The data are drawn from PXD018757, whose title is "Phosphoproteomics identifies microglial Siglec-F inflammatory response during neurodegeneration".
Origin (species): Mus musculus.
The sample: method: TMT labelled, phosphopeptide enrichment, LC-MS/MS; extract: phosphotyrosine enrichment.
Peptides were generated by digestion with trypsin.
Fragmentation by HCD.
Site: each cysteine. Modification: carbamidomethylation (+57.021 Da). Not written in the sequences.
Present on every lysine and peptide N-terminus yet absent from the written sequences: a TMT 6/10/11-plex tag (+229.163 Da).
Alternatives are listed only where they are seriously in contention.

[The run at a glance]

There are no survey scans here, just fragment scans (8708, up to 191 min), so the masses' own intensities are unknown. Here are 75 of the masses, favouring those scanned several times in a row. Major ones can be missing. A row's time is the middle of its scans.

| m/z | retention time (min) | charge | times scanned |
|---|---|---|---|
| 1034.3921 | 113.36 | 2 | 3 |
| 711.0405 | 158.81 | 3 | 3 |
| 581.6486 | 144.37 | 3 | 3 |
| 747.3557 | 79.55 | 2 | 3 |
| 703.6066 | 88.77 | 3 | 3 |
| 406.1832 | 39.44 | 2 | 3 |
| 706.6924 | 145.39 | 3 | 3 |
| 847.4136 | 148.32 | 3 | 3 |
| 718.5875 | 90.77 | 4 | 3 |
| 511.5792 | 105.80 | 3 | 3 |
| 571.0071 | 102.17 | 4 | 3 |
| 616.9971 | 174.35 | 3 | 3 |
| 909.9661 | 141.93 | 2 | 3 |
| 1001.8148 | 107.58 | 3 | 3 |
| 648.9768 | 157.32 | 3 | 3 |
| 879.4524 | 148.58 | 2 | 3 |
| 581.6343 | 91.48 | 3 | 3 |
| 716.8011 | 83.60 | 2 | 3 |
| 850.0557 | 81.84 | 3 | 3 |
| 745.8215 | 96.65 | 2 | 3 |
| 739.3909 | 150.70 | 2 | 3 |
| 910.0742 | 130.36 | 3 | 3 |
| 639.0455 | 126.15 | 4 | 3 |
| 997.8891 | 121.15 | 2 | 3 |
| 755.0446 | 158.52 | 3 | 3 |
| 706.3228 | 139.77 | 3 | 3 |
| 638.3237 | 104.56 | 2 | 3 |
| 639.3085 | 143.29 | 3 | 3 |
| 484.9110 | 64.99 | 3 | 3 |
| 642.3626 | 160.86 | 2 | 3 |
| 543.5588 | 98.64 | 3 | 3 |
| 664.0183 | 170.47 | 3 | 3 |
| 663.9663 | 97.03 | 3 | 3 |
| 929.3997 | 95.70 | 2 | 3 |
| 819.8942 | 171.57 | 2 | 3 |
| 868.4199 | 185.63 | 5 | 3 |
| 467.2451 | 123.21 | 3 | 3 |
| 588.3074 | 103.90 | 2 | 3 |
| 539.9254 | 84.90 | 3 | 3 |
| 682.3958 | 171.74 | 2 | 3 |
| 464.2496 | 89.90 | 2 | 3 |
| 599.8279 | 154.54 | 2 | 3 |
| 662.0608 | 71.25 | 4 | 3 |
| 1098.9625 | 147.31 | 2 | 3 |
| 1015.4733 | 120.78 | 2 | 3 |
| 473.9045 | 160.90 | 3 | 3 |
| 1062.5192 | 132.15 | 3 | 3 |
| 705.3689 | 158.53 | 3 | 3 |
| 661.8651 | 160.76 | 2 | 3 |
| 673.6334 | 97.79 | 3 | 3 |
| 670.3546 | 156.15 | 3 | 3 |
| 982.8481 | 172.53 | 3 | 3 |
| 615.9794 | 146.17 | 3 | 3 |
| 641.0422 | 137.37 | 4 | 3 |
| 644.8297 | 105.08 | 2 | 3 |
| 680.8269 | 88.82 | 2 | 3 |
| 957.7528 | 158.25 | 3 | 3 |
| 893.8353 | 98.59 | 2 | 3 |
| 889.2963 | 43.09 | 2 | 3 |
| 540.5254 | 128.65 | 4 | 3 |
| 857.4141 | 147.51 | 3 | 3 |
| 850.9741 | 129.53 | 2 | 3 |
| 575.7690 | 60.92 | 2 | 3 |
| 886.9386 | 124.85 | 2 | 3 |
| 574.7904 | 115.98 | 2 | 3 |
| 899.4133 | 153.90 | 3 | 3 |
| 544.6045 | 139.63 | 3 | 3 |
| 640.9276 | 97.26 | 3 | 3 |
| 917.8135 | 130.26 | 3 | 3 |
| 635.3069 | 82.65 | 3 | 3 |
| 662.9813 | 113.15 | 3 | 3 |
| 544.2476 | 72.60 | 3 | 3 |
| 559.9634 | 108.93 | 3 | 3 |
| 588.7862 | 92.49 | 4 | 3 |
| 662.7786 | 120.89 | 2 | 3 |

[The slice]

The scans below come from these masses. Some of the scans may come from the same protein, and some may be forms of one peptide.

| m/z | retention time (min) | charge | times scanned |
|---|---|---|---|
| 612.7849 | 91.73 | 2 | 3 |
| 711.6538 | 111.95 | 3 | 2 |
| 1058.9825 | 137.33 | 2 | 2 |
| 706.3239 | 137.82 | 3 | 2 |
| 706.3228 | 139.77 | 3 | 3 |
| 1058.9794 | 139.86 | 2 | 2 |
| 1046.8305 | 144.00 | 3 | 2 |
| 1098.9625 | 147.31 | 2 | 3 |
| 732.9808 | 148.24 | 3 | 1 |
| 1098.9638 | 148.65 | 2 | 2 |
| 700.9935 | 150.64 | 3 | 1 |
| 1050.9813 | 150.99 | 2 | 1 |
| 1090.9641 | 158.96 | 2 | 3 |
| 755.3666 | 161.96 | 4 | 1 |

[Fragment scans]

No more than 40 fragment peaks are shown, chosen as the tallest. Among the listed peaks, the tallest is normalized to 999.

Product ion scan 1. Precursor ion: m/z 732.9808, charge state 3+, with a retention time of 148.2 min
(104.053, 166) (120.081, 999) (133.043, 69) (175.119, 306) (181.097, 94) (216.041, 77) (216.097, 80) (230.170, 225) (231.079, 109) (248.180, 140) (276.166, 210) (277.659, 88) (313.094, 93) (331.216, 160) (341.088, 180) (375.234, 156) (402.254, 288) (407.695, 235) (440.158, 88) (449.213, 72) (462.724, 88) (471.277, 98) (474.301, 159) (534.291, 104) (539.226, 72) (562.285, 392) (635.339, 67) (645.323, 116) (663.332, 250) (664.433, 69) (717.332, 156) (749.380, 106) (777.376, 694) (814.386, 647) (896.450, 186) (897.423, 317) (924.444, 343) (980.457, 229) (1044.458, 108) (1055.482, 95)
Fragment matches:
y1 +R	175.119
y2 +T	276.166
y3 +V	375.234
y4 +V	474.301
y5 +Y(ph)	717.332
y6 +P	814.386
y6^2	407.695
b1 +T	331.216
b2 +A	402.254
b3 +C	562.285
b4 +T	663.332
b5 +N	777.376
b6 +F	924.444
b7 +M	1055.482
y7-H3PO4	897.423
y7-H3PO4^2	449.213
y8-H3PO4	1044.458
b4-H2O	645.323
a3	534.291
a4	635.339
a5	749.380
a6	896.450
int. TN	216.097
int. PY(ph)-CO	313.094
int. PY(ph)	341.088
int. PY(ph)V	440.158
int. PY(ph)VV	539.226
imm. M	104.053
imm. F	120.081
imm. C(cam)	133.043
imm. Y(ph)	216.041
intact tag	230.170
Best hit: TACTNFMM(ox)T(ph)PY(ph)VVTR
Confidence: firm, 98%
Source protein: Mitogen-activated protein kinase 9 (Mapk9, Q9WTU6)

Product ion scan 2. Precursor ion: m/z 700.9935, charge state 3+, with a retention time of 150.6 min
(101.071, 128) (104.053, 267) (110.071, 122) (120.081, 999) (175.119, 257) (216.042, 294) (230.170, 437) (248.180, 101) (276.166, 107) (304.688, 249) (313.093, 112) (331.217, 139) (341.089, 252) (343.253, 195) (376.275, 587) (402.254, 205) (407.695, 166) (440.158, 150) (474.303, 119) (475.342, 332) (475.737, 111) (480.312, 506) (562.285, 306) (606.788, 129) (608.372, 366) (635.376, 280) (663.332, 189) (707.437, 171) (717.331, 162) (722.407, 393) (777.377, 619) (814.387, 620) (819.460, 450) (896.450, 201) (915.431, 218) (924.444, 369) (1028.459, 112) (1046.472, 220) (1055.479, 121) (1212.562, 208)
Relative to scan 1, the neutral mass is about 95.96 Da lighter. Recurring here: that scan's b6, b7, y1, y2, y4, y5, y6 and y6^2.
Fragment matches:
y1 +R	175.119
y2 +T	276.166
y4 +VV	474.303
y5 +Y(ph)	717.331
y6 +P	814.387
y6^2	407.695
y7 +T	915.431
y8 +M	1046.472
b1 +T	331.217
b2 +A	402.254
b3 +C	562.285
b4 +T	663.332
b5 +N	777.377
b6 +F	924.444
b7 +M	1055.479
y8-H2O	1028.459
a6	896.450
int. PY(ph)-CO	313.093
int. PY(ph)	341.089
int. PY(ph)V	440.158
imm. M	104.053
imm. F	120.081
imm. Y(ph)	216.042
intact tag	230.170
Best hit: TACTNFMMTPY(ph)VVTR
Confidence: firm, 99%
Source protein: Mitogen-activated protein kinase 9 (Mapk9, Q9WTU6)

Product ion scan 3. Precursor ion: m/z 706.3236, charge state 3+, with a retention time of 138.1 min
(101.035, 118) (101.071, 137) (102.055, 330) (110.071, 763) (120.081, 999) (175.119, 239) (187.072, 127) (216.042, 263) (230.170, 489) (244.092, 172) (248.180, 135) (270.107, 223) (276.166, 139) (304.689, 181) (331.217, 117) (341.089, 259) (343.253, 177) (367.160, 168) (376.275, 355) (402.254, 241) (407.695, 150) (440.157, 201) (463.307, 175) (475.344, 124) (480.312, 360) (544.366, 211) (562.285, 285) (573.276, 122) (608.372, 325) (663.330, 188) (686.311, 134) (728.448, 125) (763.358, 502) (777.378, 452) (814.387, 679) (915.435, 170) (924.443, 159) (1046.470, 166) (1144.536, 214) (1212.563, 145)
Compared with scan 1, the neutral mass is about 79.97 Da lighter. The peaks in common include scan 1's b3, b4, b5, b6, y1, y2, y6 and y6^2.
Fragment matches:
y1 +R	175.119
y2 +T	276.166
y6	814.387
y6^2	407.695
y7 +T	915.435
y8 +M	1046.470
b1 +T	331.217
b2 +A	402.254
b3 +C	562.285
b4 +T	663.330
b5 +N	777.378
b6 +F	924.443
int. PY(ph)V	440.157
imm. F	120.081
imm. Y(ph)	216.042
intact tag	230.170
Best hit: TACTNFM(ox)MTPY(ph)VVTR
Confidence: good, 95%
Source protein: Mitogen-activated protein kinase 9 (Mapk9, Q9WTU6)

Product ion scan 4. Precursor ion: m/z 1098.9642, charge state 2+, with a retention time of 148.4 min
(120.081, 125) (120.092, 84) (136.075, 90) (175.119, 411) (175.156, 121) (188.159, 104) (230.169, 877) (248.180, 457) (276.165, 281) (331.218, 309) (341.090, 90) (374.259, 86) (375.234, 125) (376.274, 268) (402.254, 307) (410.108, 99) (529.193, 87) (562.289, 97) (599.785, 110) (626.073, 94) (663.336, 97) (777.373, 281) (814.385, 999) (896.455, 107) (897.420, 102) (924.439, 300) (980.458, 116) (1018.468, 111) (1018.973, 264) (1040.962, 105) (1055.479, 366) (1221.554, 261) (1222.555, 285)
The same neutral mass as scan 1, in a different charge state and at about the same time. The peaks in common include scan 1's b4, b5, b6, b7, y1, y2, y3 and y6.
Fragment matches:
y1 +R	175.119
y2 +T	276.165
y3 +V	375.234
y6 +PY(ph)V	814.385
b1 +T	331.218
b2 +A	402.254
b3 +C	562.289
b4 +T	663.336
b5 +N	777.373
b6 +F	924.439
b7 +M	1055.479
y7-H3PO4	897.420
a2	374.259
int. PY(ph)	341.090
imm. F	120.081
imm. Y	136.075
intact tag	230.169
Best hit: TACTNFMM(ox)T(ph)PY(ph)VVTR
Confidence: fair, 80%
Runners-up: TACTNFM(ox)MT(ph)PY(ph)VVTR [speculative, 20%]
Source protein: Mitogen-activated protein kinase 9 (Mapk9, Q9WTU6)

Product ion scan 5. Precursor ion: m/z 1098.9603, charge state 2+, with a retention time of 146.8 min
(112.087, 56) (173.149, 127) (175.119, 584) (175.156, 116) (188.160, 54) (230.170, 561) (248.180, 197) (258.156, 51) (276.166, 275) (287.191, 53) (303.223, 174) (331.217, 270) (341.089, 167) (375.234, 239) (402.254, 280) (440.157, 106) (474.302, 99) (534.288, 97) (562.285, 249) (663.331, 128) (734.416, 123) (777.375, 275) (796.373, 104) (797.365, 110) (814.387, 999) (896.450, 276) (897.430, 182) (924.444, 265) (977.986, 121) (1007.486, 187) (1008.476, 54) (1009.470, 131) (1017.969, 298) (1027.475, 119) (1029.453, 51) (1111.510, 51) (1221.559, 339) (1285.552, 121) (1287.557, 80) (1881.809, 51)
The same neutral mass as scan 1, at another charge. A modification may sit on another residue here, which would move the fragments between the two sites. The peaks in common include scan 1's b4, b5, b6, y1, y2, y3, y4 and y6.
Fragment matches:
y1 +R	175.119
y2 +T	276.166
y3 +V	375.234
y4 +V	474.302
y6 +PY(ph)	814.387
b1 +T	331.217
b2 +A	402.254
b3 +C	562.285
b4 +T	663.331
b5 +N	777.375
b6 +F	924.444
y2-H2O	258.156
y6-H2O	796.373
y6-NH3	797.365
y7-H3PO4	897.430
b7-CH4SO	1007.486
b9-H3PO4	1285.552
a1	303.223
a3	534.288
a6	896.450
int. PY(ph)	341.089
int. PY(ph)V	440.157
imm. R-NH3	112.087
intact tag	230.170
Best hit: TACTNFM(ox)MT(ph)PY(ph)VVTR
Confidence: good, 85%
Runners-up: TACTNFMM(ox)T(ph)PY(ph)VVTR [speculative, 10%]
Source protein: Mitogen-activated protein kinase 9 (Mapk9, Q9WTU6)

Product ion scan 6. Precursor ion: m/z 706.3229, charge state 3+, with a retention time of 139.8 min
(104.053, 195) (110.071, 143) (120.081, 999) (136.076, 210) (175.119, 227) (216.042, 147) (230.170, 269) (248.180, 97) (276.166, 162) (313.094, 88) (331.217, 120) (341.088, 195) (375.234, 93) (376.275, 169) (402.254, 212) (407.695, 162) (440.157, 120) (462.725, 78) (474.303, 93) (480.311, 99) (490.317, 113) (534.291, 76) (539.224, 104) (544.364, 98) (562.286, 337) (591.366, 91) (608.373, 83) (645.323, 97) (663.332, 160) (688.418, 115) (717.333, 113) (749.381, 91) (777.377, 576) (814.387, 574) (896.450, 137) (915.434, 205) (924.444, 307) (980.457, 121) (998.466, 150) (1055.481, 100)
The same precursor as scan 3, but 2 min later. A modification may sit on another residue here, which would move the fragments between the two sites. Recurring here: scan 3's b4, b5, b6, y1, y2, y6, y6^2 and y7.
Fragment matches:
y1 +R	175.119
y2 +T	276.166
y3 +V	375.234
y4 +V	474.303
y5 +Y(ph)	717.333
y6 +P	814.387
y6^2	407.695
y7 +T	915.434
b1 +T	331.217
b2 +A	402.254
b3 +C	562.286
b4 +T	663.332
b5 +N	777.377
b6 +F	924.444
b7 +M	1055.481
y8-CH4SO	998.466
b4-H2O	645.323
a3	534.291
a5	749.381
a6	896.450
int. PY(ph)-CO	313.094
int. PY(ph)	341.088
int. PY(ph)V	440.157
int. PY(ph)VV	539.224
imm. M	104.053
imm. F	120.081
imm. Y	136.076
imm. Y(ph)	216.042
intact tag	230.170
Best hit: TACTNFMM(ox)TPY(ph)VVTR
Confidence: good, 90%
Runners-up: TACTNFM(ox)MTPY(ph)VVTR [speculative, 5%]
Source protein: Mitogen-activated protein kinase 9 (Mapk9, Q9WTU6)

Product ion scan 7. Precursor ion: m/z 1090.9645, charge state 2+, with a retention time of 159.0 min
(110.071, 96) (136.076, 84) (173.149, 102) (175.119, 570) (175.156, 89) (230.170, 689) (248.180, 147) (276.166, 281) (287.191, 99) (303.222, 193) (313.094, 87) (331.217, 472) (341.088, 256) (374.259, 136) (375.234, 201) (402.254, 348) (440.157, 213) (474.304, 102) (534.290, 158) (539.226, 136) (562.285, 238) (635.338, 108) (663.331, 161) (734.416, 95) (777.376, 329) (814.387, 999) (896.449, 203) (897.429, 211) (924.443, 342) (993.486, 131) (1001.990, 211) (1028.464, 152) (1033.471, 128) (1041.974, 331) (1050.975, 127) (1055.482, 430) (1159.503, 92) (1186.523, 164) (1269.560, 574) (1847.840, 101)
Compared with scan 2, the neutral mass is about 79.96 Da heavier. Shared peaks include that scan's b4, b5, b6, b7, y1, y2, y4 and y6.
Fragment matches:
y1 +R	175.119
y2 +T	276.166
y3 +V	375.234
y4 +V	474.304
y6 +PY(ph)	814.387
b1 +T	331.217
b2 +A	402.254
b3 +C	562.285
b4 +T	663.331
b5 +N	777.376
b6 +F	924.443
b7 +M	1055.482
b8 +M	1186.523
y7-H3PO4	897.429
y8-H3PO4	1028.464
y9-H3PO4	1159.503
b9-H3PO4	1269.560
a1	303.222
a2	374.259
a3	534.290
a4	635.338
a6	896.449
prec-H3PO4^2	1041.974
int. PY(ph)-CO	313.094
int. PY(ph)	341.088
int. PY(ph)V	440.157
int. PY(ph)VV	539.226
imm. Y	136.076
intact tag	230.170
Best hit: TACTNFMMT(ph)PY(ph)VVTR
Confidence: firm, 99%
Source protein: Mitogen-activated protein kinase 9 (Mapk9, Q9WTU6)

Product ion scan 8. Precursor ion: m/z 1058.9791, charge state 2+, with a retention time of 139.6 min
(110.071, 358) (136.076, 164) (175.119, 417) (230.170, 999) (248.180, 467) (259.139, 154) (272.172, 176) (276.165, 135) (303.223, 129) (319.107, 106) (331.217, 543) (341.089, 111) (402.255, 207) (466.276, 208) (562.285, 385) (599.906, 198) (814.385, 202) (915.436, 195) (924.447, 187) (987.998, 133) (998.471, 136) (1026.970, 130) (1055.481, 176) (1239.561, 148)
The same neutral mass as scan 6, at another charge and at about the same time. Shared peaks include that scan's b2, b3, b6, b7, y1, y2, y6 and y7.
Fragment matches:
y1 +R	175.119
y2 +T	276.165
y6	814.385
y7 +T	915.436
b1 +T	331.217
b2 +A	402.255
b3 +C	562.285
b6 +TNF	924.447
b7 +M	1055.481
y2-NH3	259.139
y8-CH4SO	998.471
b9-CH4SO	1239.561
a1	303.223
prec-CH4SO^2	1026.970
int. PY(ph)	341.089
imm. Y	136.076
intact tag	230.170
Best hit: TACTNFMM(ox)TPY(ph)VVTR
Confidence: good, 90%
Runners-up: TACTNFM(ox)MTPY(ph)VVTR [speculative, 10%]
Source protein: Mitogen-activated protein kinase 9 (Mapk9, Q9WTU6)

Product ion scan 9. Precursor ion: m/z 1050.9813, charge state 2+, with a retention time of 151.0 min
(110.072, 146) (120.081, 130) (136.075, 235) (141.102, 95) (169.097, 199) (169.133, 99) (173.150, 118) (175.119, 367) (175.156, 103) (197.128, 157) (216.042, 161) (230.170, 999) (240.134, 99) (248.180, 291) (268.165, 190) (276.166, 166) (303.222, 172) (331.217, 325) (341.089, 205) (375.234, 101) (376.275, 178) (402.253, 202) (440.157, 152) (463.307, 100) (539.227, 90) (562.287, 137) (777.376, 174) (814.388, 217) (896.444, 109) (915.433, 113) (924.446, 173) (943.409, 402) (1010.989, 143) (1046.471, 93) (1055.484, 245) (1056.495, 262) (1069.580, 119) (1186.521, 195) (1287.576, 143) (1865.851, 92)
The same neutral mass as scan 2, in a different charge state and at about the same time. The peaks in common include that scan's b5, b6, b7, y1, y2, y6, y7 and y8.
Fragment matches:
y1 +R	175.119
y2 +T	276.166
y3 +V	375.234
y6 +PY(ph)V	814.388
y7 +T	915.433
y8 +M	1046.471
b1 +T	331.217
b2 +A	402.253
b3 +C	562.287
b5 +TN	777.376
b6 +F	924.446
b7 +M	1055.484
b8 +M	1186.521
b9 +T	1287.576
a1	303.222
a6	896.444
int. PY(ph)	341.089
int. PY(ph)V	440.157
int. PY(ph)VV	539.227
imm. F	120.081
imm. Y	136.075
imm. Y(ph)	216.042
intact tag	230.170
b7 iso1	1056.495
Best hit: TACTNFMMTPY(ph)VVTR
Confidence: firm, 99%
Source protein: Mitogen-activated protein kinase 9 (Mapk9, Q9WTU6)

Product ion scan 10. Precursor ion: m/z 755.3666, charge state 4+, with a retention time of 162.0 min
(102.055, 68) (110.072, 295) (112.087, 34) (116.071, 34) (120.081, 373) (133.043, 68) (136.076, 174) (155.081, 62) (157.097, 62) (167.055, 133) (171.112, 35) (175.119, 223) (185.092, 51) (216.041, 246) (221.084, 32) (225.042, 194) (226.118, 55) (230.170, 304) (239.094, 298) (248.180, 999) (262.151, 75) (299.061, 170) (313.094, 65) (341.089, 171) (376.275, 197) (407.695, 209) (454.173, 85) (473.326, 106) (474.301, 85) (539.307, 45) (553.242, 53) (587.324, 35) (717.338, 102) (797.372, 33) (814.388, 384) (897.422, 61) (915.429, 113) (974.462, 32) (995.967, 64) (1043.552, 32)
Against scan 1, this peptide measures about 821.52 Da heavier. Shared peaks include that scan's y1, y4, y5, y6 and y6^2.
Fragment matches:
y1 +R	175.119
y4 +VVT	474.301
y5 +Y(ph)	717.338
y6 +P	814.388
y6^2	407.695
y7 +T	915.429
y6-NH3	797.372
y7-H2O	897.422
imm. R-NH3	112.087
imm. F	120.081
imm. C(cam)	133.043
imm. Y	136.076
imm. Y(ph)	216.041
intact tag	230.170
Best hit: ILDFGLARTACTNFM(ox)M(ox)TPY(ph)VVTR
Confidence: tentative, 60%
Source protein: Mitogen-activated protein kinase 9 (Mapk9, Q9WTU6), if the peptide is right

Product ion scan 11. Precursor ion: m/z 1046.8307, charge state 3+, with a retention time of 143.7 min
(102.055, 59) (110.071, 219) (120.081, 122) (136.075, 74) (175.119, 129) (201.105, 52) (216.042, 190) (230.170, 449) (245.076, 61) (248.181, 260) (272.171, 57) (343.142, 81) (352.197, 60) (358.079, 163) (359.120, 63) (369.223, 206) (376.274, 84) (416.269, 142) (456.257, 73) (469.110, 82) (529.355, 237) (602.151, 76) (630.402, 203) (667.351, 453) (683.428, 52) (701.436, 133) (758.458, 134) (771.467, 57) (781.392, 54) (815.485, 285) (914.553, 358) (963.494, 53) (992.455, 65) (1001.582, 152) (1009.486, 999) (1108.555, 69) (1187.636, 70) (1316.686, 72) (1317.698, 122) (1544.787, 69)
Fragment matches:
y1 +R	175.119
y2 +P	272.171
y3 +P	369.223
y4 +S	456.257
y6 +PN	667.351
y7 +N	781.392
y9 +PM	1009.486
y10 +V	1108.555
b2 +SV	416.269
b3 +L	529.355
b4 +T	630.402
b5 +A	701.436
b6 +G	758.458
b7 +G	815.485
b8 +V	914.553
b9 +S	1001.582
b11 +GE	1187.636
b12 +E	1316.686
b14 +LD	1544.787
y3-NH3	352.197
y9-NH3	992.455
b5-H2O	683.428
int. DE	245.076
int. PMN	343.142
int. NY(ph)	358.079
int. DEN	359.120
int. DENY(ph)	602.151
imm. E	102.055
imm. Y	136.075
imm. Y(ph)	216.042
intact tag	230.170
Best hit: SVLTAGGVSGEELDENY(ph)VPMNPNSPPR
Confidence: firm, 99%
Source protein: GRB2-associated-binding protein 1 (Gab1, Q9QYY0)

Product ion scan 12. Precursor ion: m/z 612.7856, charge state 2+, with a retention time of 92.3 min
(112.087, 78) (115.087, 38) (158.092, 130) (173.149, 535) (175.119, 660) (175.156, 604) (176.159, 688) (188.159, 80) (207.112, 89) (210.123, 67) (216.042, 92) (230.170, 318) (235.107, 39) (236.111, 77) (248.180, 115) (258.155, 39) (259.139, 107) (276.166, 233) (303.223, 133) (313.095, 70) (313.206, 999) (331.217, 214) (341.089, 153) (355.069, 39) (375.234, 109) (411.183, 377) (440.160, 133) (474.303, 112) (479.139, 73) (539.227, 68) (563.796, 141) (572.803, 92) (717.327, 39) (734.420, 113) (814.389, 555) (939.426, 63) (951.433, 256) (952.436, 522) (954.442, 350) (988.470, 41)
Against scan 9, the neutral mass is about 876.39 Da lighter. Shared peaks include that scan's y1, y2, y3 and y6. Moved by the same mass: that scan's b9 to 411.183 (b1 here).
Fragment matches:
y1 +R	175.119
y2 +T	276.166
y3 +V	375.234
y4 +V	474.303
y5 +Y(ph)	717.327
y6 +P	814.389
b1 +T(ph)	411.183
y1-NH3	158.092
y2-H2O	258.155
y2-NH3	259.139
prec-H3PO4^2	563.796
int. PY(ph)V	440.160
int. PY(ph)VV	539.227
imm. R-NH3	112.087
imm. Y(ph)	216.042
intact tag	230.170
Best hit: T(ph)PY(ph)VVTR
Confidence: firm, 99%
Source protein: Mitogen-activated protein kinase 9 (Mapk9, Q9WTU6) (or a close relative)

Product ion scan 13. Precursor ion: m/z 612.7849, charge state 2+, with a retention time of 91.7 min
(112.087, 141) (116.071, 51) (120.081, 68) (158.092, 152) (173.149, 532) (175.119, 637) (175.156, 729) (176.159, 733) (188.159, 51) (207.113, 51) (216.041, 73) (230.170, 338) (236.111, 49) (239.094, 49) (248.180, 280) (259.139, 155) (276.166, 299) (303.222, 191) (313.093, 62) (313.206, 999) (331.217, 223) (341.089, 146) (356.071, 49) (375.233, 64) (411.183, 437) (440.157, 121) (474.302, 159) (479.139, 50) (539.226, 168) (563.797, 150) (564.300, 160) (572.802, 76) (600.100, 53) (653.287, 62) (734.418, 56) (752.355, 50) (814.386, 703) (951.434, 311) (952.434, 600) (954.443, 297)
Same precursor as scan 12. The peaks in common include that scan's b1, y1, y2, y3, y4 and y6.
Fragment matches:
y1 +R	175.119
y2 +T	276.166
y3 +V	375.233
y4 +V	474.302
y6 +PY(ph)	814.386
b1 +T(ph)	411.183
y1-NH3	158.092
y2-NH3	259.139
b3-H3PO4	653.287
b4-H3PO4	752.355
prec-H3PO4^2	563.797
int. PY(ph)V	440.157
int. PY(ph)VV	539.226
imm. R-NH3	112.087
imm. Y(ph)	216.041
intact tag	230.170
prec-H3PO4^2 iso1	564.300
Best hit: T(ph)PY(ph)VVTR
Confidence: firm, 99%
Source protein: Mitogen-activated protein kinase 9 (Mapk9, Q9WTU6) (or a close relative)

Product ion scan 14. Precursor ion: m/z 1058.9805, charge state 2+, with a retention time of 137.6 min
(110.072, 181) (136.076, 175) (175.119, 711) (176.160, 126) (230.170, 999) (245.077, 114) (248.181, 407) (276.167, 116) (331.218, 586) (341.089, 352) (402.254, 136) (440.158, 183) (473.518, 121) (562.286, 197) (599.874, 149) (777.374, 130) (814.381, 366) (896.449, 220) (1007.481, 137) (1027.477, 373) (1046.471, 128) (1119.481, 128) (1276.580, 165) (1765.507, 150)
The same neutral mass as scan 6, at another charge, but 2 min earlier. A modification may sit on another residue here, which would move the fragments between the two sites. Shared peaks include scan 6's b1, b2, b3, b5, y1, y2 and y6.
Fragment matches:
y1 +R	175.119
y2 +T	276.167
y6	814.381
y8 +MT	1046.471
b1 +T	331.218
b2 +A	402.254
b3 +C	562.286
b5 +TN	777.374
y10-CH4SO	1276.580
b7-CH4SO	1007.481
int. PY(ph)	341.089
int. PY(ph)V	440.158
imm. Y	136.076
intact tag	230.170
Best hit: TACTNFM(ox)MTPY(ph)VVTR
Confidence: good, 95%
Source protein: Mitogen-activated protein kinase 9 (Mapk9, Q9WTU6)

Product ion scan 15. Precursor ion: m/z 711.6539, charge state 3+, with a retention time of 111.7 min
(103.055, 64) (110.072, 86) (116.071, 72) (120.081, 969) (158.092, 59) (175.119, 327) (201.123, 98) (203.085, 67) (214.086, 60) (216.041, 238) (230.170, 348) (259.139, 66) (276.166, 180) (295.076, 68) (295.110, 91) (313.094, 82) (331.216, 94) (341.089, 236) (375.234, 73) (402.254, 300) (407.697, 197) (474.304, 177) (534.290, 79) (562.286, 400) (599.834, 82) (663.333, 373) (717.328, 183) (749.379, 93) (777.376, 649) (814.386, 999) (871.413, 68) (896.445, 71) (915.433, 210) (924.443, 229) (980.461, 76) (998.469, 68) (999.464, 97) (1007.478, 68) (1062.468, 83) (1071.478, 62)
Compared with scan 3, this peptide measures about 15.99 Da heavier. Recurring here: scan 3's b4, b5, b6, y1, y2, y6, y6^2 and y7. Moved by the same mass: scan 3's y8 to 1062.468.
Fragment matches:
y1 +R	175.119
y2 +T	276.166
y3 +V	375.234
y4 +V	474.304
y5 +Y(ph)	717.328
y6 +P	814.386
y6^2	407.697
y7 +T	915.433
y8 +M(ox)	1062.468
b1 +T	331.216
b2 +A	402.254
b3 +C	562.286
b4 +T	663.333
b5 +N	777.376
b6 +F	924.443
b7 +M(ox)	1071.478
y1-NH3	158.092
y2-NH3	259.139
y8-CH4SO	998.469
b7-CH4SO	1007.478
a3	534.290
a5	749.379
a6	896.445
int. VT	201.123
int. M(ox)M(ox)	295.076
int. FM(ox)	295.110
int. PY(ph)-CO	313.094
int. PY(ph)	341.089
imm. F	120.081
imm. Y(ph)	216.041
intact tag	230.170
Best hit: TACTNFM(ox)M(ox)TPY(ph)VVTR
Confidence: firm, 99%
Source protein: Mitogen-activated protein kinase 9 (Mapk9, Q9WTU6)

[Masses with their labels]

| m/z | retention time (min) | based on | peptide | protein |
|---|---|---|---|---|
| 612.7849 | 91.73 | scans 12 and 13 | T(ph)PY(ph)VVTR | Mapk9 (or a close relative) |
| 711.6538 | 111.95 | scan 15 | TACTNFM(ox)M(ox)TPY(ph)VVTR | Mapk9 |
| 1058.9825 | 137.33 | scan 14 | TACTNFM(ox)MTPY(ph)VVTR | Mapk9 |
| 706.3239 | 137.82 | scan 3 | TACTNFM(ox)MTPY(ph)VVTR | Mapk9 |
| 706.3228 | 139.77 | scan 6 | TACTNFMM(ox)TPY(ph)VVTR (site uncertain) | Mapk9 |
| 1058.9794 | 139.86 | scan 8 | TACTNFMM(ox)TPY(ph)VVTR (site uncertain) | Mapk9 |
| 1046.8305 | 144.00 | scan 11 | SVLTAGGVSGEELDENY(ph)VPMNPNSPPR | Gab1 |
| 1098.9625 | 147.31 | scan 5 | TACTNFM(ox)MT(ph)PY(ph)VVTR (site uncertain) | Mapk9 |
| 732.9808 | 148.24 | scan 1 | TACTNFMM(ox)T(ph)PY(ph)VVTR | Mapk9 |
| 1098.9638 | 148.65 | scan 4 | TACTNFMM(ox)T(ph)PY(ph)VVTR (site uncertain) | Mapk9 |
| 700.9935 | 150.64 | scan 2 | TACTNFMMTPY(ph)VVTR | Mapk9 |
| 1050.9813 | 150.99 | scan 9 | TACTNFMMTPY(ph)VVTR | Mapk9 |
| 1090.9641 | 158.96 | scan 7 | TACTNFMMT(ph)PY(ph)VVTR | Mapk9 |
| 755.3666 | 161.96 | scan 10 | ILDFGLARTACTNFM(ox)M(ox)TPY(ph)VVTR (uncertain) | Mapk9, if the peptide is right |

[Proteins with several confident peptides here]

- Scans 1, 2, 3, 4, 5, 6, 7, 8, 9, 12, 13, 14 and 15: 2 peptides of Mitogen-activated protein kinase 9 (Mapk9, Q9WTU6). These scans cover residues 175-189 of its 423 residues. 1 of the peptides could also come from a close relative. Scan 10 may belong here too.